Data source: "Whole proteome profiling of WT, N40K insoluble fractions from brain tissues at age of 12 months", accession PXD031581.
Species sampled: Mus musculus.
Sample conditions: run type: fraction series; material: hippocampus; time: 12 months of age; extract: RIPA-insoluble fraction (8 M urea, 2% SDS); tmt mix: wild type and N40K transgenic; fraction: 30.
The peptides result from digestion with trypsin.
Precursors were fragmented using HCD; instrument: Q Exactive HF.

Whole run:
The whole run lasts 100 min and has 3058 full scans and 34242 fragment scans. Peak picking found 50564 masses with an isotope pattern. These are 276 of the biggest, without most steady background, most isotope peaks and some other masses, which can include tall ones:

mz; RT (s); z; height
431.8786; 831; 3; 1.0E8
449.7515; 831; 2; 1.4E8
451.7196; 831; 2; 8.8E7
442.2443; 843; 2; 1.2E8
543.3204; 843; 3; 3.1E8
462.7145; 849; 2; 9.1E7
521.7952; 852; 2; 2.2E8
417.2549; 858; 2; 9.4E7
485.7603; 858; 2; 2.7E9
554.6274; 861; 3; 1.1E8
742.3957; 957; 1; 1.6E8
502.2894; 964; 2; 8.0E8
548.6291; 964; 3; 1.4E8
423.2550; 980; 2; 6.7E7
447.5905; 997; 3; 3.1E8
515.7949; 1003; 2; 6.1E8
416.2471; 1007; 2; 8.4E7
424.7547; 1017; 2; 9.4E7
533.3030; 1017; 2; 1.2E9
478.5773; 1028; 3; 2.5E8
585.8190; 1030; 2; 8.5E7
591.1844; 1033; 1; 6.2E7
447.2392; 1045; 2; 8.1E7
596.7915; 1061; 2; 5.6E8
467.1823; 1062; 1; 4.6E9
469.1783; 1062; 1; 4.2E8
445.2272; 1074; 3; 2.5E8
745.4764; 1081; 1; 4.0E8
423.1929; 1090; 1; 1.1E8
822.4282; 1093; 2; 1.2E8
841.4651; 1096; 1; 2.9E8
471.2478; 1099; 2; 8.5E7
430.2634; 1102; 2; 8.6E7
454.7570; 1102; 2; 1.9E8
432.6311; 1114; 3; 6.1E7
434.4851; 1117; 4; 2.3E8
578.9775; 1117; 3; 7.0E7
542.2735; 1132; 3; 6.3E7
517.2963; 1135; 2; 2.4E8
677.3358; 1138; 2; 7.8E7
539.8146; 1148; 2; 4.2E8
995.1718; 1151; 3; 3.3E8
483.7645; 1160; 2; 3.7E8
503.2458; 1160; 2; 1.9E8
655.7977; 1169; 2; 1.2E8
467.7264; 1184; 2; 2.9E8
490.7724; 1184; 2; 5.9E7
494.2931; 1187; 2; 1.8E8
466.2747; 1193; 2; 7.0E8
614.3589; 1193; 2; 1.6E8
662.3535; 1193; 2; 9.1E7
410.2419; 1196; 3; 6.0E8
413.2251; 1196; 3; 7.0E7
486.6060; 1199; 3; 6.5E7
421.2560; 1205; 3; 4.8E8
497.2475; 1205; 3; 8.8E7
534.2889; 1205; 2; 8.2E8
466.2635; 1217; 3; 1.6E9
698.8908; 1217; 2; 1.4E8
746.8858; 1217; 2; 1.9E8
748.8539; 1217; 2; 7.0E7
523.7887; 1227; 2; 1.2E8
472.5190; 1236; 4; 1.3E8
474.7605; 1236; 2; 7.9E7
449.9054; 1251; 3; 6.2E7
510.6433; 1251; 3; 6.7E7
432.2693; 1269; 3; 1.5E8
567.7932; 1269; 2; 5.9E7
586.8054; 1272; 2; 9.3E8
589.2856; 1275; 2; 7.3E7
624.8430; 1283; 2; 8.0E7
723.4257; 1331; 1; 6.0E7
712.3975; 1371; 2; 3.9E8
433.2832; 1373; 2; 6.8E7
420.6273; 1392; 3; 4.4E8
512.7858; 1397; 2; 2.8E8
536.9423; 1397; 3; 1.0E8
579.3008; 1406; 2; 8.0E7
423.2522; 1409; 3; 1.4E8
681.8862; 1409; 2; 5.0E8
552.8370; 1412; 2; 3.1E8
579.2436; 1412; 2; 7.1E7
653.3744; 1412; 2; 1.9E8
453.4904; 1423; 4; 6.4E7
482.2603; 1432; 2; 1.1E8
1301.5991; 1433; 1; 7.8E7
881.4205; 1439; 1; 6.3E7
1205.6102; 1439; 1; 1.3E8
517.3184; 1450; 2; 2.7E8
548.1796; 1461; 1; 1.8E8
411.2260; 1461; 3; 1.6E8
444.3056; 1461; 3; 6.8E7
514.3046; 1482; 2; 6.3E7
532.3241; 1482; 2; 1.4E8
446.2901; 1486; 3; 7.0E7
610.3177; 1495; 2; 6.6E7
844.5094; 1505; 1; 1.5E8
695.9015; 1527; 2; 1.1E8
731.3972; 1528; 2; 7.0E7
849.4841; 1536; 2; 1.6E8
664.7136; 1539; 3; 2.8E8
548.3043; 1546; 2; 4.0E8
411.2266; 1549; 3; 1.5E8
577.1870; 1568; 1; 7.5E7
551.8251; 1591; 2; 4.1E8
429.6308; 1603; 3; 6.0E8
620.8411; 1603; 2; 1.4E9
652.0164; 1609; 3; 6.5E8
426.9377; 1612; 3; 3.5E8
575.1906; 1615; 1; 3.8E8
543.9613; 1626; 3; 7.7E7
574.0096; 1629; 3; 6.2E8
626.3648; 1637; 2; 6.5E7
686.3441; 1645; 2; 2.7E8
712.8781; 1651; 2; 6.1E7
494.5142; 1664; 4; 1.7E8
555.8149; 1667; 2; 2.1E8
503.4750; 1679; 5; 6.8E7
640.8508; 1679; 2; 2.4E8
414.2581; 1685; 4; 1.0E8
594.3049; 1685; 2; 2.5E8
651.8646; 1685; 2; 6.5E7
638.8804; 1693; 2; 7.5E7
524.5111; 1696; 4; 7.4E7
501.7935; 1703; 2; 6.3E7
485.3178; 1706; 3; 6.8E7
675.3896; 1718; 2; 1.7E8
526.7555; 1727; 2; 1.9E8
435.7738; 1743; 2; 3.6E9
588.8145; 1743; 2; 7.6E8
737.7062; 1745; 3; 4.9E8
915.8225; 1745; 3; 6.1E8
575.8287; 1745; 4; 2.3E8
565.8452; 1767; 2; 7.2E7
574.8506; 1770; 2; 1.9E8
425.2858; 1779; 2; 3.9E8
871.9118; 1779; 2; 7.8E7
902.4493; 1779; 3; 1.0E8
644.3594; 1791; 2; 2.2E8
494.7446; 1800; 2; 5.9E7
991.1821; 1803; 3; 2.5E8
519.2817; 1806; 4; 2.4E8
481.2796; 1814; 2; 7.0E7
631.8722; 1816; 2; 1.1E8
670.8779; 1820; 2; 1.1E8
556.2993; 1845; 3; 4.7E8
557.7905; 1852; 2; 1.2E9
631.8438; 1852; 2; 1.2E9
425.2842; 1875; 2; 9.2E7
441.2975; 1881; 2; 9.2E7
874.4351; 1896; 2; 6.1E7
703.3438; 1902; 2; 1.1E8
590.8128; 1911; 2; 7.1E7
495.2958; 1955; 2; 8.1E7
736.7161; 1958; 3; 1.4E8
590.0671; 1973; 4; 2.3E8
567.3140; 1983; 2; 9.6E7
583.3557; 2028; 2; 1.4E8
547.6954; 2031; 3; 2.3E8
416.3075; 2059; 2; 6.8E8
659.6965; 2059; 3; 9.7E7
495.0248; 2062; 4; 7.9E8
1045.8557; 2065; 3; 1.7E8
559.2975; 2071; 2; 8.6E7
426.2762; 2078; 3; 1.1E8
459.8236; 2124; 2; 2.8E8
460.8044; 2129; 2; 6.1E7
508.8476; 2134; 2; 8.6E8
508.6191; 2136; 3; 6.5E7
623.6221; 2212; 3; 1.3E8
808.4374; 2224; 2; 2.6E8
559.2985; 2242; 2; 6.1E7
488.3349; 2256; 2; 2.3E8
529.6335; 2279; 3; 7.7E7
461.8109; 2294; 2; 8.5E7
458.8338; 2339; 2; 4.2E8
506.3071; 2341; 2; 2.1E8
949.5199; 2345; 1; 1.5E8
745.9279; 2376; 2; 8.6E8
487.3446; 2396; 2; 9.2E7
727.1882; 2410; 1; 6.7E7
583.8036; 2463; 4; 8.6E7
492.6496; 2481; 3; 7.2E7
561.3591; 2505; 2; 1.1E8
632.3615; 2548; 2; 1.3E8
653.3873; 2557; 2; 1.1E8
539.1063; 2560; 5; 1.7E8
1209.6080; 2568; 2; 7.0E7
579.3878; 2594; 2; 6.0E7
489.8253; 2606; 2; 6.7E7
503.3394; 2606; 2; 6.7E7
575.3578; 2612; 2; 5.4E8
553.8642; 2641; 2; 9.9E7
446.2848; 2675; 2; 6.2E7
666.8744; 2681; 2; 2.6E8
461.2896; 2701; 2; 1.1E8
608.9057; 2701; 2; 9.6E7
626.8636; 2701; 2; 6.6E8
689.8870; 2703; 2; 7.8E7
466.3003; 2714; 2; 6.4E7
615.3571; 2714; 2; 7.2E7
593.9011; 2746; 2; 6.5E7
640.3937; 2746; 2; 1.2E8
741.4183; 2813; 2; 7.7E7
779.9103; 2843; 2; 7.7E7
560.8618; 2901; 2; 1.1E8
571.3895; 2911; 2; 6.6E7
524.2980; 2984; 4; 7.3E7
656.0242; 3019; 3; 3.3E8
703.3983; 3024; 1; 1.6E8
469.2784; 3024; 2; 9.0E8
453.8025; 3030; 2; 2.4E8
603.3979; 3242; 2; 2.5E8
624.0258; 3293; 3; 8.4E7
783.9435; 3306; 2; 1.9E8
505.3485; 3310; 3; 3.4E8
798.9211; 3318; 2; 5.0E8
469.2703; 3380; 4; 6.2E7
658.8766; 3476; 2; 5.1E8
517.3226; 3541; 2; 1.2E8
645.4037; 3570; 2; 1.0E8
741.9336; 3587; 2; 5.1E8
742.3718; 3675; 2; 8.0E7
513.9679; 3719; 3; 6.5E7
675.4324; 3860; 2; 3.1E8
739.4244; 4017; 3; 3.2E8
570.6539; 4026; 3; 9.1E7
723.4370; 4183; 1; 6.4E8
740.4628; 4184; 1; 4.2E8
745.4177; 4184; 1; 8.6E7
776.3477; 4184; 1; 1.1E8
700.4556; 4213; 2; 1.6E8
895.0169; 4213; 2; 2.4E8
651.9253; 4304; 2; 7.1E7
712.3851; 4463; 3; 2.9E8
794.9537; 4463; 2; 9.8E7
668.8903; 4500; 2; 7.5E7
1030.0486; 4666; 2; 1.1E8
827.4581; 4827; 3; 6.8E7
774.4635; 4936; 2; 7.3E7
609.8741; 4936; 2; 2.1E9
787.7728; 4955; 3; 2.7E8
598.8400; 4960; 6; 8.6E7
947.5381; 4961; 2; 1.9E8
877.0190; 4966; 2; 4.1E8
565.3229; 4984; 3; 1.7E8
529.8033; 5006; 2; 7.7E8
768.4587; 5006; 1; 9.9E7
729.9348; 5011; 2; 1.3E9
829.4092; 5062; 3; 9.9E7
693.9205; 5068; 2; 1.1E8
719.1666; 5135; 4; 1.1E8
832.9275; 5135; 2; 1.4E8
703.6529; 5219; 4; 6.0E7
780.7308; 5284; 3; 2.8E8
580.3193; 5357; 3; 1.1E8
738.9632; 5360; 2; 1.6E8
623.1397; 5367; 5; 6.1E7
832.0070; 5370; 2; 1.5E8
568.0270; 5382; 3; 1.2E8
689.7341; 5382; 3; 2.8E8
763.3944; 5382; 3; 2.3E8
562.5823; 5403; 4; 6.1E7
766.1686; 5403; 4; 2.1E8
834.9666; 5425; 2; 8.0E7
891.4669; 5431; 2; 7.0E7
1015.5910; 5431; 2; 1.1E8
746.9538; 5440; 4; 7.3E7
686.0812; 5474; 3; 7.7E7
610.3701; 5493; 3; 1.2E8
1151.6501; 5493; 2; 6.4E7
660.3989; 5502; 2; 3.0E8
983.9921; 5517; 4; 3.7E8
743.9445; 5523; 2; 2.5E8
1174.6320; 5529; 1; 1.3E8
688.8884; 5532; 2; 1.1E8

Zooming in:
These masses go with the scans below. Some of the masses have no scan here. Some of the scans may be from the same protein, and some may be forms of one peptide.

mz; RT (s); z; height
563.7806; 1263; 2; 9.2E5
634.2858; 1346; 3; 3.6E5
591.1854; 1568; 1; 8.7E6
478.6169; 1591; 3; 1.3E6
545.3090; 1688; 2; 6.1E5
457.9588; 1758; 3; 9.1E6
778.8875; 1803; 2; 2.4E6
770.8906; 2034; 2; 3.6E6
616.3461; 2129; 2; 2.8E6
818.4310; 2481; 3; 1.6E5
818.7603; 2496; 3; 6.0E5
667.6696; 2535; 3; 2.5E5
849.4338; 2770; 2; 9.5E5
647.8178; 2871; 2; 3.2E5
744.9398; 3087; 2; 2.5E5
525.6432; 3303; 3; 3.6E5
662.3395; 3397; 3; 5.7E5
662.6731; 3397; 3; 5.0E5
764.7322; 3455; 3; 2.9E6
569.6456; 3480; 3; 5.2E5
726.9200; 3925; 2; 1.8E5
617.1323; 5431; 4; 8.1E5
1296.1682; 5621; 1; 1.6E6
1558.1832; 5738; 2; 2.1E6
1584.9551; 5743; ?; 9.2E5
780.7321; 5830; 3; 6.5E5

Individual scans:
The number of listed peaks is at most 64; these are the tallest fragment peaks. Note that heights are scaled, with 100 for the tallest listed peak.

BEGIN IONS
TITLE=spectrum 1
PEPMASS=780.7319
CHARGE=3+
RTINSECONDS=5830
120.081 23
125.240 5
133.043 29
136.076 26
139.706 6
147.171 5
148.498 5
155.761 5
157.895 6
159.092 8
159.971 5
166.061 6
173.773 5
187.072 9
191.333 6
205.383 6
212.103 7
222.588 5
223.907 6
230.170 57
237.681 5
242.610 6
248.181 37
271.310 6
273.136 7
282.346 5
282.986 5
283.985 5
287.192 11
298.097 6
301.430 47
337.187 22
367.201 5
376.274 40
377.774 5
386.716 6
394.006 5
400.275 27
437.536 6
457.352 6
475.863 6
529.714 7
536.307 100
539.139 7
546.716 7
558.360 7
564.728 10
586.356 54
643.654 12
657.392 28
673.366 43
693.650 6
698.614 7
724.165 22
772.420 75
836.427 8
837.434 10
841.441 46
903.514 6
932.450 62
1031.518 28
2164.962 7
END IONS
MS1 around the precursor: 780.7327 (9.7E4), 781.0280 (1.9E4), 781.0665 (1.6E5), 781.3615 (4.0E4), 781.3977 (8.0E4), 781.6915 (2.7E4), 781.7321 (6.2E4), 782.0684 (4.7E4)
Fragment ions: none made
First choice: unassigned

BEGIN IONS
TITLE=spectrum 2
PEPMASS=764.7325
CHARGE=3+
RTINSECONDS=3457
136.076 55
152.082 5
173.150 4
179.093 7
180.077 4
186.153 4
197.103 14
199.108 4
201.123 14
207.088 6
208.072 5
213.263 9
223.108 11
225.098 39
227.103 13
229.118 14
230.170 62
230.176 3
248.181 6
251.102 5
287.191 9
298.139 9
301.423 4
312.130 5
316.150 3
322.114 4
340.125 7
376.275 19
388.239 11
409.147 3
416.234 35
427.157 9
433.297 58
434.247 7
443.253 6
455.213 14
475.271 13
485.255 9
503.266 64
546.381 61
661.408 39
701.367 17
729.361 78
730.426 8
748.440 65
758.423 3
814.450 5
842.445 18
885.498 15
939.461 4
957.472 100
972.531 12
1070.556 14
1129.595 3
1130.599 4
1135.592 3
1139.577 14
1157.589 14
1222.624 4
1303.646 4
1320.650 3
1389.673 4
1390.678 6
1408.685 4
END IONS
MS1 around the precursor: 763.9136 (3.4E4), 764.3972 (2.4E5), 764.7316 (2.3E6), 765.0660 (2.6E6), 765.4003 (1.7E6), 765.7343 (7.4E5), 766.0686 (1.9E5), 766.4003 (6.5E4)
Fragment ions: y1 376.275, y2 433.297, y3 546.381, y4 661.408, y5 748.440, y6 885.498, y6++ 443.253, y7 972.531, y8 1135.592, y9 1222.624, b1 287.191, b2 416.234, b3 503.266, b5 729.361, b6 842.445, b7 957.472, b8 1070.556, b9 1157.589, b10 1320.650, y5-H2O 730.426, y6-H2O++ 434.247, b3-H2O 485.255, b7-H2O 939.461, b9-H2O 1139.577, b11-H2O 1389.673, a2 388.239, a3 475.271, a5 701.367, a6 814.450, a9 1129.595, int SH-CO 197.103, int PE-CO 199.108, int LS 201.123, int SH-H2O 207.088, int SY-CO 223.108, int SH 225.098, int PE 227.103, int LD 229.118, int SY 251.102, int DLS-H2O 298.139, int SHS 312.130, int DLS 316.150, int HSD-H2O 322.114, int HSD 340.125, int SHSD 427.157, int PELD 455.213, imm(Y) 136.076, whole tag 230.170, a9 isotope 1130.599, b11-H2O isotope 1390.678
First choice: (tmt)-GESPELDLSYSHSDLGK(tmt) (99%)
From: Myelin-associated glycoprotein (Mag, P20917)

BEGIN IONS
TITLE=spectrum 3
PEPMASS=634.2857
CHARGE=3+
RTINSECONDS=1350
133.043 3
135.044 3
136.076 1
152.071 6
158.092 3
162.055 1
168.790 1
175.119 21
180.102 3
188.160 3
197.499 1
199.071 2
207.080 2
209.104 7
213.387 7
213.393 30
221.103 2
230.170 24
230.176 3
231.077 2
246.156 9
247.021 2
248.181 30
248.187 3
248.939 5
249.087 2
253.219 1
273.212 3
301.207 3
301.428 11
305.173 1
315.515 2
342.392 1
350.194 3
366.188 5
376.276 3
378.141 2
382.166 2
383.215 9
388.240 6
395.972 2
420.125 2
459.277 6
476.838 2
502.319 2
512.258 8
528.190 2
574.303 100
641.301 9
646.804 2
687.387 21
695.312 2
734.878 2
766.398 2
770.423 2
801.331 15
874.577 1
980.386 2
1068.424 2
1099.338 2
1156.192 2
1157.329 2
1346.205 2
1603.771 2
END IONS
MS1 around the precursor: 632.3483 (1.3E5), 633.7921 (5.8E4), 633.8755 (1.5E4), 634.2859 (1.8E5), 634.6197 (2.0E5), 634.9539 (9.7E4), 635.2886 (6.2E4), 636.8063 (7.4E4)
Fragment ions: none made
First choice: none found

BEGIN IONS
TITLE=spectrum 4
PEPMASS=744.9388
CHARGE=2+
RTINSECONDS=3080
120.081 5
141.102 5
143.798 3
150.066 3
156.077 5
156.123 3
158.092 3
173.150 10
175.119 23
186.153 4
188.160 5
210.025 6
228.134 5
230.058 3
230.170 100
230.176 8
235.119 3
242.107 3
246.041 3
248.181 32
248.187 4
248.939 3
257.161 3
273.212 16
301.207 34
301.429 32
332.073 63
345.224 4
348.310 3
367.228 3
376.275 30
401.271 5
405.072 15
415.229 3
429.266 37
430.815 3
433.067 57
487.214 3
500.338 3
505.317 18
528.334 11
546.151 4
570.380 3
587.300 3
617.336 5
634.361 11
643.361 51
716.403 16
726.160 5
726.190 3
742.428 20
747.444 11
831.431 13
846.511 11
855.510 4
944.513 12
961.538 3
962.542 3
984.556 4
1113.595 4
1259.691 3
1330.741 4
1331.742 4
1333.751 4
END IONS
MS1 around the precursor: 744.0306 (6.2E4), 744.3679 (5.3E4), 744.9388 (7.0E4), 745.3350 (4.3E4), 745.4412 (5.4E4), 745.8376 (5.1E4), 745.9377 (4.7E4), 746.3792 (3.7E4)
Fragment ions: y1 376.275, y2 505.317, y3 634.361, y4 747.444, y5 846.511, y6 961.538, b1 301.207, b2 429.266, b3 528.334, b4 643.361, b5 742.428, b6 855.510, b7 984.556, b8 1113.595, y3-NH3 617.336, y6-NH3 944.513, a1 273.212, a2 401.271, a3 500.338, whole tag 230.170, y6 isotope 962.542
First choice: (tmt)-AQVDVLEEK(tmt) (99%)
From: Centriolin (Cntrl, A2AL36)

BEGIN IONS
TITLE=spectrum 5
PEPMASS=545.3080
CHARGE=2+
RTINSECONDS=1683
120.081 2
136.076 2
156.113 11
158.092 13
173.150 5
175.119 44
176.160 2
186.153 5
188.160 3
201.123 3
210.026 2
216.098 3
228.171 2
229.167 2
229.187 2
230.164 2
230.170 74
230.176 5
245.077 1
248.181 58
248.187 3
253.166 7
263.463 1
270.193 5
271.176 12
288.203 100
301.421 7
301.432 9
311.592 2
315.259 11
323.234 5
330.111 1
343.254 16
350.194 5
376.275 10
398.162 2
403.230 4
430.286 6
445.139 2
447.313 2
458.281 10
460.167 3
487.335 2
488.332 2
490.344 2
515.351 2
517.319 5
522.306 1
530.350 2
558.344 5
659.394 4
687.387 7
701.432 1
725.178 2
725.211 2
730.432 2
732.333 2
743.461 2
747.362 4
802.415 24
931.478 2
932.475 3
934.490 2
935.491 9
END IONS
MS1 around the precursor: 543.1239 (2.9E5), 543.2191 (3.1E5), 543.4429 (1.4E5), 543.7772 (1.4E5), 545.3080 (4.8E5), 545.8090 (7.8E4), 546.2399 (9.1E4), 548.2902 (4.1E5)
Fragment ions: y1 175.119, y2 288.203, y3 403.230, y6 747.362, b1 343.254, b2 430.286, b3 558.344, b4 687.387, b5 802.415, y1-NH3 158.092, y2-H2O 270.193, y2-NH3 271.176, a1 315.259, a3 530.350, a4 659.394, int SQ 216.098, int ED 245.077, int SQED 460.167, whole tag 230.170
First choice: (tmt)-ISQEDLR (75%); else (tmt)-LSQEDIR (10%); else (tmt)-LSQEDLR (10%)
From: RNA-binding protein 12B-B (Rbm12b2, Q66JV4) (or a close relative)

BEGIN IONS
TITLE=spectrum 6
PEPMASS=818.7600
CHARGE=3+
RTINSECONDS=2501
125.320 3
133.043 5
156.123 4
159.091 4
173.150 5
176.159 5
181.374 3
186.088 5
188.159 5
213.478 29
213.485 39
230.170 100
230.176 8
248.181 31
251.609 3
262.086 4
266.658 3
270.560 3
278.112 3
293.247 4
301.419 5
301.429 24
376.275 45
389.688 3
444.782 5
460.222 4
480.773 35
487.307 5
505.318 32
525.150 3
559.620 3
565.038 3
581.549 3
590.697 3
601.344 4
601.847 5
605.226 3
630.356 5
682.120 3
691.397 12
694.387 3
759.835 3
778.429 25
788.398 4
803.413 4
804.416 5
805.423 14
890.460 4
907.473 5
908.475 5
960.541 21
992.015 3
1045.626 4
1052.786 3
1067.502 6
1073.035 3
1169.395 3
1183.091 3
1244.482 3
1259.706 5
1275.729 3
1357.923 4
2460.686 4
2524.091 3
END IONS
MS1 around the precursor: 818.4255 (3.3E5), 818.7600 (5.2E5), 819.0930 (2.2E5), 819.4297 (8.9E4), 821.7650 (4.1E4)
Fragment ions: y1 376.275, y2 505.318, y3 691.397, y4 778.429, y5 907.473, y6 1067.502, b4 960.541, b4++ 480.773, b6++ 601.344, y2-H2O 487.307, imm(C(cam)) 133.043, imm(W) 159.091, whole tag 230.170, b6++ isotope 601.847, y5 isotope 908.475
First choice: (tmt)-EK(tmt)EDLQGQC(cam)ESWEK(tmt) with an M+1 precursor (85%); else (tmt)-EK(tmt)EDLQ(deam)GQC(cam)ESWEK(tmt) (10%)
From: Centriolin (Cntrl, A2AL36)

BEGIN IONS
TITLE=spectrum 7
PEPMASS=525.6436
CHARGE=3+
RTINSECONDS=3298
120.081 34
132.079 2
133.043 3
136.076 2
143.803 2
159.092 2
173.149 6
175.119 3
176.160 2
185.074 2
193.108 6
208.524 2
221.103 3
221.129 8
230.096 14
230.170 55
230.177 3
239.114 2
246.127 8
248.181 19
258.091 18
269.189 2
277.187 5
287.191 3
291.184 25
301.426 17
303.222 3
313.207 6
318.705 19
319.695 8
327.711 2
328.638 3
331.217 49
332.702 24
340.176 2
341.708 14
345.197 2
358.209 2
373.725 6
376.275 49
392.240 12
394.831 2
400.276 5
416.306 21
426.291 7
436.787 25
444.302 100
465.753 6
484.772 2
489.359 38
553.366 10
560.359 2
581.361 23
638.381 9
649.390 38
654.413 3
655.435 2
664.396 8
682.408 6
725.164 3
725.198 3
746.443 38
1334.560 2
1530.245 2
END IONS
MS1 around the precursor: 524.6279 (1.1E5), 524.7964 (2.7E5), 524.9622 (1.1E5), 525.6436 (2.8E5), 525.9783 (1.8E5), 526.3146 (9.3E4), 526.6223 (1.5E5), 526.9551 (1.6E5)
Fragment ions: y1 376.275, y2 489.359, y3 649.390, y4 746.443, y4++ 373.725, b1 331.217, b2 444.302, b3 581.361, b3++ 291.184, b4 682.408, b4++ 341.708, b2-H2O 426.291, b4-H2O 664.396, b4-H2O++ 332.702, a1 303.222, a2 416.306, a3 553.366, a4 654.413, int HT-H2O 221.103, int PC(cam)-CO 230.096, int HT 239.114, int PC(cam) 258.091, imm(F) 120.081, imm(C(cam)) 133.043, whole tag 230.170
First choice: (tmt)-TIHTFPC(cam)LK(tmt) (99%)
From: Cerebellar degeneration-related protein 2-like (Cdr2l, A2A6T1)

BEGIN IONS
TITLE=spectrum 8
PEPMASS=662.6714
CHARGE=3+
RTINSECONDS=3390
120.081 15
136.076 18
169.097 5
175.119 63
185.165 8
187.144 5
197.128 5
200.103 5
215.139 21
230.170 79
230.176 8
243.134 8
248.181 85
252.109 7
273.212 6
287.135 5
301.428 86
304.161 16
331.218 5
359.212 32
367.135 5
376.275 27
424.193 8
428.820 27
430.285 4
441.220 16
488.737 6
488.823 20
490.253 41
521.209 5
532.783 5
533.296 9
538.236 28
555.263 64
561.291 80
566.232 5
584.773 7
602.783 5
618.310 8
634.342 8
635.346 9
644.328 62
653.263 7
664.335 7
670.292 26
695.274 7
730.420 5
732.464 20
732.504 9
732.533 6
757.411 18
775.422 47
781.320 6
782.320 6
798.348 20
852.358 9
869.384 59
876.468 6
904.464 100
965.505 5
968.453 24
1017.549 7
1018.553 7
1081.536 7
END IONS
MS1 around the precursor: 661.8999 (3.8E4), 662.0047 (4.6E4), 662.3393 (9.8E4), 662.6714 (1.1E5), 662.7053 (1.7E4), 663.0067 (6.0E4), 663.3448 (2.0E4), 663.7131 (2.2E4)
Fragment ions: y1 175.119, y2 304.161, y3 441.220, y4 555.263, y5 670.292, y6 798.348, y7 869.384, y8 968.453, y9 1081.536, b1 359.212, b2 490.253, b3 561.291, b5 775.422, b6 904.464, b7 1017.549, y2-NH3 287.135, y3-NH3 424.193, y4-NH3 538.236, y5-NH3 653.263, y6-NH3 781.320, y7-NH3 852.358, b4-H2O 644.328, b5-H2O 757.411, a1 331.218, a3 533.296, a6 876.468, int TI-CO 187.144, int TI-H2O 197.128, int AQ 200.103, int TI 215.139, int IE 243.134, int NH 252.109, int DNH 367.135, whole tag 230.170, y6-NH3 isotope 782.320, b7 isotope 1018.553
First choice: (tmt)-EMATIELVAQDNHER with an M+1 precursor (99%)
From: Centriolin (Cntrl, A2AL36)

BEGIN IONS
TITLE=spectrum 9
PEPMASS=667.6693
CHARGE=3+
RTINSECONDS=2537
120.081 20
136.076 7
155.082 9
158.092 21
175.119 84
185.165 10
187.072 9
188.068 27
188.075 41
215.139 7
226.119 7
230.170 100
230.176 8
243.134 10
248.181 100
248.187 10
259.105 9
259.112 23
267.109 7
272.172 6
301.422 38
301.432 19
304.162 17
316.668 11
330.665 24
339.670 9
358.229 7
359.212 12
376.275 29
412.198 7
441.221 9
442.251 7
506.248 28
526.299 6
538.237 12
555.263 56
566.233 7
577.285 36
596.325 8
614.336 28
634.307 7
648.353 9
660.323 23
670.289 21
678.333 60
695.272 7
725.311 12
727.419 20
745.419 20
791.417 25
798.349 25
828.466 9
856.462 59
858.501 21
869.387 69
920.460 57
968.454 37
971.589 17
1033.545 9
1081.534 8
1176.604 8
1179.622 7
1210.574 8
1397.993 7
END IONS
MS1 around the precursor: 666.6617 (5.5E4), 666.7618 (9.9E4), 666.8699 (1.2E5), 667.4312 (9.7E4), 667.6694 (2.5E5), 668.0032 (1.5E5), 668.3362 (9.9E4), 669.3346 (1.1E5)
Fragment ions: y1 175.119, y2 304.162, y3 441.221, y4 555.263, y5 670.289, y6 798.349, y7 869.387, y8 968.454, y9 1081.534, y10 1210.574, b1 359.212, b2 506.248, b3 577.285, b4 678.333, b5 791.417, b6 920.460, b7 1033.545, y1-NH3 158.092, y4-NH3 538.237, b2-CH4SO 442.251, b4-CH4SO 614.336, b4-H2O 660.323, b5-CH4SO 727.419, b6-CH4SO 856.462, int TI 215.139, int IE 243.134, int HE 267.109, whole tag 230.170
First choice: (tmt)-EM(ox)ATIELVAQDNHER (99%)
From: Centriolin (Cntrl, A2AL36)

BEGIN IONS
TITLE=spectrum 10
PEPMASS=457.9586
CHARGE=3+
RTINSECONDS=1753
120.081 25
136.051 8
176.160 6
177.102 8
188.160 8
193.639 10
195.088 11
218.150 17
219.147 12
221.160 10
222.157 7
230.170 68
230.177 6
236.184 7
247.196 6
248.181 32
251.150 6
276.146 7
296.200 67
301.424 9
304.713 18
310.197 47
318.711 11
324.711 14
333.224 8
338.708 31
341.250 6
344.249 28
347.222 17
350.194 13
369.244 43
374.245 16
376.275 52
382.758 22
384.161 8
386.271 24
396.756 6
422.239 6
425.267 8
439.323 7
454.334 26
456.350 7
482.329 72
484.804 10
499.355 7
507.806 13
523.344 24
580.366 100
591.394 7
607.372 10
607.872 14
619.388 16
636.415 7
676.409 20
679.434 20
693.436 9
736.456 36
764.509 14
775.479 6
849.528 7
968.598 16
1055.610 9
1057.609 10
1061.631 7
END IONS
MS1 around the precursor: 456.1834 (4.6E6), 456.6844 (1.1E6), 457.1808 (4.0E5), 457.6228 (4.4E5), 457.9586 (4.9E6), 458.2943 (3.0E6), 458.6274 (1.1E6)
Fragment ions: y1 376.275, y2 523.344, y3 580.366, y4 679.434, y5 736.456, b1 386.271, b1++ 193.639, b2 499.355, b3 636.415, b3++ 318.711, b4 693.436, b4++ 347.222, b5++ 396.756, b6 849.528, b6++ 425.267, b2-NH3 482.329, b3-NH3 619.388, b3-NH3++ 310.197, b4-NH3 676.409, b4-NH3++ 338.708, b5-NH3 775.479, int HG 195.088, int IH 251.150, imm(F) 120.081, whole tag 230.170
First choice: (tmt)-RIHGVGFK(tmt) (99%)
From: Large ribosomal subunit protein eL31 (Rpl31, P62900)

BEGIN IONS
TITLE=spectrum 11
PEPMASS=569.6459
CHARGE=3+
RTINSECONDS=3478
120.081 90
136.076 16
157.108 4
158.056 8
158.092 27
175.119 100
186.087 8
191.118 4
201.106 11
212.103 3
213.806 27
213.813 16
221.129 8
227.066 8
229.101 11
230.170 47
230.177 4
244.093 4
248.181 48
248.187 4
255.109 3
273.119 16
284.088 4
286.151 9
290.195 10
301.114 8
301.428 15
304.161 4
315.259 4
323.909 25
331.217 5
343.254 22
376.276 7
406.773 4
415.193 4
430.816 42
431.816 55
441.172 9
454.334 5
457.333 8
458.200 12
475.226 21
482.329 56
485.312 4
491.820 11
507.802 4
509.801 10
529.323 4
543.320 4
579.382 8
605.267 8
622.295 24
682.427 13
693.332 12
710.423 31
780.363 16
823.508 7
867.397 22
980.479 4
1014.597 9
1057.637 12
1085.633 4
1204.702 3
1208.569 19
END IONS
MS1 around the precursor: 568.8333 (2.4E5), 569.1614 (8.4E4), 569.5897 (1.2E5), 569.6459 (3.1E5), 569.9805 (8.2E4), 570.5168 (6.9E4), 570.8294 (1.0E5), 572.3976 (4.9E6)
Fragment ions: y1 175.119, y4 475.226, y5 622.295, y6 693.332, y7 780.363, y8 867.397, y9 980.479, y11 1208.569, b1 343.254, b7 1014.597, b7++ 507.802, b8 1085.633, b8++ 543.320, y1-H2O 157.108, y1-NH3 158.092, y2-NH3 273.119, y4-NH3 458.200, y5-NH3 605.267, b2-NH3 482.329, b3-NH3 579.382, b3-NH3++ 290.195, b4-NH3 710.423, b5-NH3 823.508, a1 315.259, a8 1057.637, int GQ 186.087, int PM-CO 201.106, int PM 229.101, int QD 244.093, int GQD 301.114, imm(F) 120.081, whole tag 230.170
First choice: (tmt)-LRPMLSSAFGQDR (99%)
From: Calcium binding protein 1 (Cabp1, D3Z1M4)

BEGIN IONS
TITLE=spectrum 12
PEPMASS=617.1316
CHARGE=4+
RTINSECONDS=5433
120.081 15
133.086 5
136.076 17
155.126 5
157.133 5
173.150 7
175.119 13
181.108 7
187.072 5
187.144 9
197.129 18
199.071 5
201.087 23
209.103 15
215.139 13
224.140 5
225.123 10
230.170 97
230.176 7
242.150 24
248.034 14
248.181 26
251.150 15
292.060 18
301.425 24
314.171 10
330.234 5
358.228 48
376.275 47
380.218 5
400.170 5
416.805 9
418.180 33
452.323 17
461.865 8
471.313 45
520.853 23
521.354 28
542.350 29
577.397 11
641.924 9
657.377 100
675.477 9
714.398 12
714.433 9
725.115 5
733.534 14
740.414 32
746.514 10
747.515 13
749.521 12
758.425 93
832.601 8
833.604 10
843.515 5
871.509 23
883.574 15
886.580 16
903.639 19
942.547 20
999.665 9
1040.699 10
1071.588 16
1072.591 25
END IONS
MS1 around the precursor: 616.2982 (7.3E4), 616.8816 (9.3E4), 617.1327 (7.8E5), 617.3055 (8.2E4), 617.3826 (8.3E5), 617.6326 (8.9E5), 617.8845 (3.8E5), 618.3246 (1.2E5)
Fragment ions: y1 376.275, y2 733.534, y3 832.601, y3++ 416.805, y4 903.639, y4++ 452.323, y5 1040.699, y5++ 520.853, y6++ 577.397, b1 358.228, b2 471.313, b3 542.350, b4 657.377, b5 758.425, b6 871.509, b7 942.547, b8 1071.588, b5-H2O 740.414, a1 330.234, a6 843.515, int HA-CO 181.108, int AD 187.072, int TL-CO 187.144, int TL-H2O 197.129, int AE 201.087, int HA 209.103, int TL 215.139, int LQ 242.150, int LH 251.150, int LAE 314.171, whole tag 230.170, y5++ isotope 521.354
First choice: (tmt)-QLADTLAELQLHAVK(tmt)K(tmt) (99%)
From: Tax1-binding protein 1 homolog (Tax1bp1, Q3UKC1)

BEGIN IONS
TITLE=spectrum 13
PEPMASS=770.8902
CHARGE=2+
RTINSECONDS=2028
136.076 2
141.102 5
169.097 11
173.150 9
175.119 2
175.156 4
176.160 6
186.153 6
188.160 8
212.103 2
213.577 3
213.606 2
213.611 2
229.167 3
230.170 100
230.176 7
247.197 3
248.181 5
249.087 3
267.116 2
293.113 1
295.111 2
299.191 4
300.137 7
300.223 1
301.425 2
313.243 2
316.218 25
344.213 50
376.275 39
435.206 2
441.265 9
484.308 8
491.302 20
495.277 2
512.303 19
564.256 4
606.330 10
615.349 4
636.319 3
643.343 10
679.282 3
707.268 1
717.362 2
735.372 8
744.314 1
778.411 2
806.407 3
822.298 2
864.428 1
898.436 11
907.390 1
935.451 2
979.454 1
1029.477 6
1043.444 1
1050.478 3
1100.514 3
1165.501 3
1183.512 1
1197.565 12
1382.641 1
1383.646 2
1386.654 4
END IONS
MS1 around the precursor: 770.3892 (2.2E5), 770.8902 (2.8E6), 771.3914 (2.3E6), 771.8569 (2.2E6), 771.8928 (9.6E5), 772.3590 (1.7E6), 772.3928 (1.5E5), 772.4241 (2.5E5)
Fragment ions: y1 376.275, y2 491.302, y3 606.330, y4 735.372, y5 898.436, y6 1029.477, y7 1100.514, y8 1197.565, b1 344.213, b2 441.265, b3 512.303, b4 643.343, b5 806.407, b6 935.451, b7 1050.478, b8 1165.501, y4-H2O 717.362, b3-NH3 495.277, a1 316.218, a3 484.308, a4 615.349, a5 778.411, int PA-CO 141.102, int PA 169.097, int MY-CO 267.116, int YE 293.113, int MY 295.111, int PAM 300.137, int PAMYEN(deam) 707.268, imm(Y) 136.076, whole tag 230.170
First choice: (tmt)-NPAMYEN(deam)DK(tmt) (99%)
From: Cytochrome b-c1 complex subunit 8 (Uqcrq, Q9CQ69)

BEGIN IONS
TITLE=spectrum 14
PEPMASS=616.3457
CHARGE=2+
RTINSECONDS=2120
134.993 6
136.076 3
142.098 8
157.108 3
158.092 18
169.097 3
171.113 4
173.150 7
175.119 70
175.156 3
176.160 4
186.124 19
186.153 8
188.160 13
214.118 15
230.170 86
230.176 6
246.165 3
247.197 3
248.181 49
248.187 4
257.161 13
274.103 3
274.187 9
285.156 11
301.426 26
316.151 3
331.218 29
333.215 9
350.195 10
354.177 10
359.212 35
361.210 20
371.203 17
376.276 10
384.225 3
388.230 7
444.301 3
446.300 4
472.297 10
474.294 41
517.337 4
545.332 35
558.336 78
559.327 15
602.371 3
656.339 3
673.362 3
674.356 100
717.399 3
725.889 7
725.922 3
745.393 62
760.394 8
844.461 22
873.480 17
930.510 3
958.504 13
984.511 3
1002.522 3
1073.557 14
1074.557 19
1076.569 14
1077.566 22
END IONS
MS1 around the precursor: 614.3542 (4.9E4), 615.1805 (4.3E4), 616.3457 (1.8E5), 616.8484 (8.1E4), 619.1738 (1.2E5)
Fragment ions: y1 175.119, y2 274.187, y3 388.230, y5 558.336, y6 673.362, y7 760.394, y8 873.480, b1 359.212, b2 472.297, b3 559.327, b4 674.356, b5 745.393, b6 844.461, b7 958.504, y1-H2O 157.108, y1-NH3 158.092, y2-NH3 257.161, y3-NH3 371.203, b4-H2O 656.339, a1 331.218, a2 444.301, a5 717.399, a7 930.510, int AV 171.113, int VN-CO 186.124, int VN 214.118, int SDA 274.103, int AVN 285.156, int LSD 316.151, int AVNV 384.225, whole tag 230.170
First choice: (tmt)-ELSDAVNVR (99%)
From: Tax1-binding protein 1 homolog (Tax1bp1, Q3UKC1)

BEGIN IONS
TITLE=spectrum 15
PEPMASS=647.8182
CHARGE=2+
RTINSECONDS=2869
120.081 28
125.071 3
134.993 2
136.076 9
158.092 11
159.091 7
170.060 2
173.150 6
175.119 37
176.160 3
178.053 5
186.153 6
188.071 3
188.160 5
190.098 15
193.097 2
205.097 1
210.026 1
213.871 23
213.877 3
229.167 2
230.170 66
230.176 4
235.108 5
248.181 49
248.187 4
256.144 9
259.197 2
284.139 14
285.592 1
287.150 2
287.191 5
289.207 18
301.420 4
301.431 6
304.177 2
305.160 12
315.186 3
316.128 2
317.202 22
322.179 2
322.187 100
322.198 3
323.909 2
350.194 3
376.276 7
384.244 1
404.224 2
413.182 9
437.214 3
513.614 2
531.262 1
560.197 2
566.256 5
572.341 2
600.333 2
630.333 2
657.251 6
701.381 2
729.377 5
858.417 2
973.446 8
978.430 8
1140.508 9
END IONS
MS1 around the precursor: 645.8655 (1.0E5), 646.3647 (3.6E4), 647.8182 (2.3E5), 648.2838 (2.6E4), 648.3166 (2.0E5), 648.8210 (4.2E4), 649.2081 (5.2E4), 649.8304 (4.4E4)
Fragment ions: y1 175.119, y2 322.187, y3 437.214, y4 566.256, y7 978.430, b1 317.202, b3 600.333, b4 729.377, b5 858.417, b6 973.446, y1-NH3 158.092, y2-H2O 304.177, y2-NH3 305.160, a1 289.207, a3 572.341, a4 701.381, int PW-CO 256.144, int PW 284.139, int WE 316.128, int PWE 413.182, int WEED 560.197, int PWEED 657.251, imm(F) 120.081, imm(W) 159.091, whole tag 230.170
First choice: (tmt)-SPWEEDFR (99%)
From: RNA-binding protein 12B-B (Rbm12b2, Q66JV4) (or a close relative)

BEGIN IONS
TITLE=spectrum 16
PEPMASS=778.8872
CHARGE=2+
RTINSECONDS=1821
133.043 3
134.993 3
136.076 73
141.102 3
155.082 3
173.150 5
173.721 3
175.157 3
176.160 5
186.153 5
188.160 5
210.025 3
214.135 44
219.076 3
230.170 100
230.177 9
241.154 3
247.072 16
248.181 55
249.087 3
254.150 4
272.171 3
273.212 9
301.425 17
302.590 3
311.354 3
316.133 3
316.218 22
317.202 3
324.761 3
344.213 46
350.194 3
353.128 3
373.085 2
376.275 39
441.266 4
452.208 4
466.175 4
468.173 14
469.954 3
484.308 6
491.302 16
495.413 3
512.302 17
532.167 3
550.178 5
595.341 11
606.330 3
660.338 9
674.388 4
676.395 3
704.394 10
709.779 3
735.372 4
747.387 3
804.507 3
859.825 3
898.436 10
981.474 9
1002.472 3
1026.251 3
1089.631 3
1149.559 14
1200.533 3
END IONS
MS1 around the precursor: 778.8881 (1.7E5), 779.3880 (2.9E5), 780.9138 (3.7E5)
Against scan 13, the neutral mass is about 15.99 Da heavier. The peaks in common include scan 13's b1, b2, b3, y1, y2, y3, y4 and y5.
Fragment ions: y1 376.275, y2 491.302, y3 606.330, y4 735.372, y5 898.436, b1 344.213, b2 441.266, b3 512.302, y6-CH4SO 981.474, y8-CH4SO 1149.559, b4-CH4SO 595.341, b7-CH4SO 1002.472, a1 316.218, a3 484.308, int PAM(ox) 316.133, imm(Y) 136.076, whole tag 230.170
First choice: (tmt)-NPAM(ox)YEN(deam)DK(tmt) (99%)
From: Cytochrome b-c1 complex subunit 8 (Uqcrq, Q9CQ69)

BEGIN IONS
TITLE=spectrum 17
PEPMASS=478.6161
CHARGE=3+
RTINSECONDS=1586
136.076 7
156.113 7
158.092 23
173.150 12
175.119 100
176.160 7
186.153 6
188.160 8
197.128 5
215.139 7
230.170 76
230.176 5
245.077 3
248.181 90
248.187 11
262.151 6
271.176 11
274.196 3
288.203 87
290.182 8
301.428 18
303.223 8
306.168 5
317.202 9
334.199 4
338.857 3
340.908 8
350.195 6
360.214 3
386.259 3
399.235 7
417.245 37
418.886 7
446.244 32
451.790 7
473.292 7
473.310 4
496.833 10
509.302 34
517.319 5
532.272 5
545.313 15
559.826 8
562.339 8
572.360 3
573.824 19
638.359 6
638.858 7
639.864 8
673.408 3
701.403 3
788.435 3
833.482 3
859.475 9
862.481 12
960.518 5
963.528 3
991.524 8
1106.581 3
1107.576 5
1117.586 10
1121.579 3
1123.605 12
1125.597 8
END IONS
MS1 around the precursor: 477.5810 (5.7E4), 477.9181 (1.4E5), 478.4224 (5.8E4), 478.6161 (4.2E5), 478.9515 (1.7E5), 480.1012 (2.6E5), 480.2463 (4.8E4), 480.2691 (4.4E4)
Fragment ions: y1 175.119, y2 288.203, y3 417.245, y4 532.272, b1 317.202, b2 446.244, b3 545.313, b4++ 451.790, b5++ 509.302, b6++ 573.824, y1-NH3 158.092, y2-NH3 271.176, y3-H2O 399.235, a3 517.319, int DE 245.077, int K(tmt)D 473.292, int VK(tmt)D 572.360, int EVK(tmt)D 701.403, whole tag 230.170
First choice: (tmt)-SEVK(tmt)DEIR (99%)
From: Centriolin (Cntrl, A2AL36)

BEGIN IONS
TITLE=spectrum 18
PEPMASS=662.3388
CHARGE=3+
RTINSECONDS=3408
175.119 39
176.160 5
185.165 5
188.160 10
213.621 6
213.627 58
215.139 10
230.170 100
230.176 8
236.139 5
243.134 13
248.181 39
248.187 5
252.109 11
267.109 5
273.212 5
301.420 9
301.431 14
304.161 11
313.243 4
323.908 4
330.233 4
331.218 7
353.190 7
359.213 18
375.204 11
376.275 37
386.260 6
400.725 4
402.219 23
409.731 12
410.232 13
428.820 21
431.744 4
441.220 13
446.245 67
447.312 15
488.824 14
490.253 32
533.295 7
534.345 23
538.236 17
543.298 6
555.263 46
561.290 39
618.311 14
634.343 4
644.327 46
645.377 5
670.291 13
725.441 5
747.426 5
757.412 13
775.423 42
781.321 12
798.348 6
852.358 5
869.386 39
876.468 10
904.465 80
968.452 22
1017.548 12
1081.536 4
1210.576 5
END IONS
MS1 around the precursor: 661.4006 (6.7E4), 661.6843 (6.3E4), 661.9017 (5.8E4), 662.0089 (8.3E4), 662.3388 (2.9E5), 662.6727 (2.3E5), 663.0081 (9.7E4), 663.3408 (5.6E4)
Relative to scan 9, the neutral mass is about 15.99 Da lighter. The peaks in common include that scan's y3, y4, y5, y6, y7, y8, y9 and y10. Shifted by that mass: that scan's b2 to 490.253, b3 to 561.290, b5 to 775.423, b6 to 904.465, b7 to 1017.548.
Fragment ions: y1 175.119, y2 304.161, y3 441.220, y4 555.263, y5 670.291, y6 798.348, y7 869.386, y8 968.452, y9 1081.536, y10 1210.576, b1 359.213, b2 490.253, b3 561.290, b5 775.423, b6 904.465, b7 1017.548, y4-NH3 538.236, y6-NH3 781.321, y7-NH3 852.358, b4-H2O 644.327, b5-H2O 757.412, a1 331.218, a3 533.295, a5 747.426, a6 876.468, int TI 215.139, int IE 243.134, int NH 252.109, int HE 267.109, whole tag 230.170
First choice: (tmt)-EMATIELVAQDNHER (99%)
From: Centriolin (Cntrl, A2AL36)

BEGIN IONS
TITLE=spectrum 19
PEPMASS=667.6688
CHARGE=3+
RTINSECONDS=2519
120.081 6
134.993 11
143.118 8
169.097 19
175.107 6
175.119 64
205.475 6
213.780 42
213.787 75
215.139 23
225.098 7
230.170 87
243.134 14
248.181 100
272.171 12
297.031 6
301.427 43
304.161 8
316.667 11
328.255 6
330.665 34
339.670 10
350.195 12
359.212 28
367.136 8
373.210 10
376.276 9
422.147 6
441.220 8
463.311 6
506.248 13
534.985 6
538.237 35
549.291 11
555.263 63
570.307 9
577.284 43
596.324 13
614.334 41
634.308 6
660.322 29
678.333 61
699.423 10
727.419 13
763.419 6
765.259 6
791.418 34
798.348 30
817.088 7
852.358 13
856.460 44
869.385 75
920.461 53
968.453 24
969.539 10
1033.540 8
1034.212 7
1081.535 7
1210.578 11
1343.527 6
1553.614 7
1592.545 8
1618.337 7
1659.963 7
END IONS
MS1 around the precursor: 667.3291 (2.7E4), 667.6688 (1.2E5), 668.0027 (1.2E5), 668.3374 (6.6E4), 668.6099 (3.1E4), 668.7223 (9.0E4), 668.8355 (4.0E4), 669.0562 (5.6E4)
The same precursor as scan 9 and at about the same time. The peaks in common include scan 9's y2, y3, y4, y6, y7, y8, y9 and y10.
Fragment ions: y1 175.119, y2 304.161, y3 441.220, y4 555.263, y6 798.348, y7 869.385, y8 968.453, y9 1081.535, y10 1210.578, b1 359.212, b2 506.248, b3 577.284, b4 678.333, b5 791.418, b6 920.461, b7 1033.540, y4-NH3 538.237, y7-NH3 852.358, b4-CH4SO 614.334, b4-H2O 660.322, b5-CH4SO 727.419, b6-CH4SO 856.460, b7-CH4SO 969.539, a3 549.291, a5 763.419, int TI 215.139, int IE 243.134, int DNH 367.136, whole tag 230.170
First choice: (tmt)-EM(ox)ATIELVAQDNHER (99%)
From: Centriolin (Cntrl, A2AL36)

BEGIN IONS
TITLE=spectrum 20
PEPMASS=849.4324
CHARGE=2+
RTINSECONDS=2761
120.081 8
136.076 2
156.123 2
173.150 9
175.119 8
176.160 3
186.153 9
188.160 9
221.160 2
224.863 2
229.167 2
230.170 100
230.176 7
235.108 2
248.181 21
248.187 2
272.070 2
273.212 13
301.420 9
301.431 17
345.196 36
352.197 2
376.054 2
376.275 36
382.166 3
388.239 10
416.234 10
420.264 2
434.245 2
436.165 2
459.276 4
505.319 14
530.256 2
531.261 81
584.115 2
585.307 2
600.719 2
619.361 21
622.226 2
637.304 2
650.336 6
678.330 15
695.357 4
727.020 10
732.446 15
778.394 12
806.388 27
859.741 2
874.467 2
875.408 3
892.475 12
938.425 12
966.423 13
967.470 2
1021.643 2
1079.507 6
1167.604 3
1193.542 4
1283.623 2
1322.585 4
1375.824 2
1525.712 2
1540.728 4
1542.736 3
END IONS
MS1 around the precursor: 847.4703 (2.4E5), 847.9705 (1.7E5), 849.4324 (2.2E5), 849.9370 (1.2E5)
Fragment ions: y1 376.275, y2 505.319, y3 619.361, y4 732.446, y5 892.475, y7 1167.604, b1 345.196, b2 416.234, b3 531.261, b4 678.330, b5 806.388, b6 966.423, b7 1079.507, b8 1193.542, b9 1322.585, y5-H2O 874.467, a2 388.239, a4 650.336, a5 778.394, a6 938.425, int FQC(cam) 436.165, imm(F) 120.081, whole tag 230.170
First choice: (tmt)-DADFQC(cam)LNEK(tmt) (99%)
From: Centriolin (Cntrl, A2AL36)

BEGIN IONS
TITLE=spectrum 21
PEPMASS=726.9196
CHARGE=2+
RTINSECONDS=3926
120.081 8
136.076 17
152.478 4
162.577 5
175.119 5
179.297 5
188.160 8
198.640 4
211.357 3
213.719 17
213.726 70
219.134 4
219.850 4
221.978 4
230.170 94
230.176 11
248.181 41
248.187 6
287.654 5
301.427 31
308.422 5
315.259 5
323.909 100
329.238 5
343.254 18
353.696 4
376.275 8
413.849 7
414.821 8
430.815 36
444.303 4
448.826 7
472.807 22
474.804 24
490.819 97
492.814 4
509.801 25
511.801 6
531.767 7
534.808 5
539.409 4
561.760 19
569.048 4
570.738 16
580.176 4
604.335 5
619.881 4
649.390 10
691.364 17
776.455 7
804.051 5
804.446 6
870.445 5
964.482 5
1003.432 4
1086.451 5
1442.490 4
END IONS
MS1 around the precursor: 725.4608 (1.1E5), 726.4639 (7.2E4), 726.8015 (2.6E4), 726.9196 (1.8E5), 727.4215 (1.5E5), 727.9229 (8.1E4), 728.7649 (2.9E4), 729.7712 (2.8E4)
Fragment ions: y1 376.275, y3 649.390, b1 343.254, b2 444.303, b3 604.335, b4 691.364, b5 804.446, b6 964.482, a1 315.259, a5 776.455, whole tag 230.170
First choice: (tmt)-LTC(cam)SIC(cam)LK(tmt) (90%)
From: Transcriptional-regulating factor 1 (Trerf1, Q8BXJ2)

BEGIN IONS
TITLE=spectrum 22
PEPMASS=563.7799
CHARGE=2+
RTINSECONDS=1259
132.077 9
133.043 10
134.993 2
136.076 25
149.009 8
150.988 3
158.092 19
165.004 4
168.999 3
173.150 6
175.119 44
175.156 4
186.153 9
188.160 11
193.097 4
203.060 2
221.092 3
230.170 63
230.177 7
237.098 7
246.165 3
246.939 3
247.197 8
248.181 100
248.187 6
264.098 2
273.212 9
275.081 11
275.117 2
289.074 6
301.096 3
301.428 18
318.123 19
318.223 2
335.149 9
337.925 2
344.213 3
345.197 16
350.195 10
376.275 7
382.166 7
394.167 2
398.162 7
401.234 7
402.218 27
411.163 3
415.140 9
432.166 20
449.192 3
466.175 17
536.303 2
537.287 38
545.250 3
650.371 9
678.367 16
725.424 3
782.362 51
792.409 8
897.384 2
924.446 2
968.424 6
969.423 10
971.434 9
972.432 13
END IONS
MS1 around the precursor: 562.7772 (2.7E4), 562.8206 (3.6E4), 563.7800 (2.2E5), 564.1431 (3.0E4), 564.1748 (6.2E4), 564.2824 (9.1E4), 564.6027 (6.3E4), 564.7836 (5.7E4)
Fragment ions: y1 175.119, y2 335.149, y3 449.192, y6 782.362, b1 345.197, b2 402.218, b4 678.367, b5 792.409, y1-NH3 158.092, y2-NH3 318.123, y3-NH3 432.166, y4-NH3 545.250, a3 537.287, a4 650.371, imm(C(cam)) 133.043, imm(Y) 136.076, whole tag 230.170
First choice: (tmt)-DGYINC(cam)R (95%)
From: Calcium binding protein 1 (Cabp1, D3Z1M4)

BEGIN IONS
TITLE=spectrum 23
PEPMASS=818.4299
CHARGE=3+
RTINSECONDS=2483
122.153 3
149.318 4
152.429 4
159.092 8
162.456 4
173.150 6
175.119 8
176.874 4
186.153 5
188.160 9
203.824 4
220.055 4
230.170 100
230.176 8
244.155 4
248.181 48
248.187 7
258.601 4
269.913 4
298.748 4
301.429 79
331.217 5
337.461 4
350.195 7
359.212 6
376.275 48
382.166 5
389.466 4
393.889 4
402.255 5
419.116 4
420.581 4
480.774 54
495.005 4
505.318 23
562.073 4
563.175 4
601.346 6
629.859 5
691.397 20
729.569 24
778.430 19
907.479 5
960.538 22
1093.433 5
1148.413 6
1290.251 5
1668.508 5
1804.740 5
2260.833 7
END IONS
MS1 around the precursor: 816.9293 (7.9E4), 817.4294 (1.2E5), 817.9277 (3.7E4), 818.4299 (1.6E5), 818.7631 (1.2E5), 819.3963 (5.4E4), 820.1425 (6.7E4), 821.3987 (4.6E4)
Fragment ions: y1 376.275, y2 505.318, y3 691.397, y4 778.430, y5 907.479, b1 359.212, b4 960.538, b4++ 480.774, b6++ 601.346, b7++ 629.859, y2-H2O++ 244.155, a1 331.217, imm(W) 159.092, whole tag 230.170
First choice: (tmt)-EK(tmt)EDLQGQC(cam)ESWEK(tmt) (90%)
From: Centriolin (Cntrl, A2AL36)

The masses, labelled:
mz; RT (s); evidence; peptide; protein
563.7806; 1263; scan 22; (tmt)-DGYINC(cam)R; Cabp1
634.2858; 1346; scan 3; unknown; -
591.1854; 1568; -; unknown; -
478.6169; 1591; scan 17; (tmt)-SEVK(tmt)DEIR; Cntrl
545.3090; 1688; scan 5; (tmt)-ISQEDLR (I or L uncertain); Rbm12b2 (or a close relative)
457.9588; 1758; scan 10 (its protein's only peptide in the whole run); (tmt)-RIHGVGFK(tmt); Rpl31 (rests on one peptide)
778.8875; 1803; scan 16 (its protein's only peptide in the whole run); (tmt)-NPAM(ox)YEN(deam)DK(tmt); Uqcrq (rests on one peptide)
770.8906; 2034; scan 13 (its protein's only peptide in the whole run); (tmt)-NPAMYEN(deam)DK(tmt); Uqcrq (rests on one peptide)
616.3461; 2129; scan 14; (tmt)-ELSDAVNVR; Tax1bp1
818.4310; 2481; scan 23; (tmt)-EK(tmt)EDLQGQC(cam)ESWEK(tmt); Cntrl
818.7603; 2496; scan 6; (tmt)-EK(tmt)EDLQGQC(cam)ESWEK(tmt) with an M+1 precursor; Cntrl
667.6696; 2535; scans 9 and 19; (tmt)-EM(ox)ATIELVAQDNHER; Cntrl
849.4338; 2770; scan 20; (tmt)-DADFQC(cam)LNEK(tmt); Cntrl
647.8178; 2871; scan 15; (tmt)-SPWEEDFR; Rbm12b2 (or a close relative)
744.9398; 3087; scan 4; (tmt)-AQVDVLEEK(tmt); Cntrl
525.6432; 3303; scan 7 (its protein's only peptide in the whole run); (tmt)-TIHTFPC(cam)LK(tmt); Cdr2l (rests on one peptide)
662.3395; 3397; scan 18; (tmt)-EMATIELVAQDNHER; Cntrl
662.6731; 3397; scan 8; (tmt)-EMATIELVAQDNHER with an M+1 precursor; Cntrl
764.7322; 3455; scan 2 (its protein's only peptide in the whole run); (tmt)-GESPELDLSYSHSDLGK(tmt); Mag (rests on one peptide)
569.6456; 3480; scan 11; (tmt)-LRPMLSSAFGQDR; Cabp1
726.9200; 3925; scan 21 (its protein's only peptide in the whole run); (tmt)-LTC(cam)SIC(cam)LK(tmt); Trerf1 (rests on one peptide)
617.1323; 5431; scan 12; (tmt)-QLADTLAELQLHAVK(tmt)K(tmt); Tax1bp1
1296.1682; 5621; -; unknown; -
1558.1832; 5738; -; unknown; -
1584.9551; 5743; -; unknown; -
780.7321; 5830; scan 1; unknown; -

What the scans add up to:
- Scans 4, 6, 8, 9, 17, 18, 19, 20 and 23: 5 peptides of Centriolin (Cntrl, A2AL36). These scans cover residues 1533-1542, 1732-1740, 1791-1804, 2107-2121 and 2165-2172 of its 2334 residues.
- Scans 5 and 15: 2 peptides of RNA-binding protein 12B-B (Rbm12b2, Q66JV4). These scans cover residues 608-615 and 664-670 of its 834 residues. Each could also come from a close relative.
- Scans 11 and 22: 2 peptides of Calcium binding protein 1 (Cabp1, D3Z1M4). These scans cover residues 188-200 and 222-228 of its 350 residues.
- Scans 12 and 14: 2 peptides of Tax1-binding protein 1 homolog (Tax1bp1, Q3UKC1). These scans cover residues 376-384 and 404-419 of its 814 residues.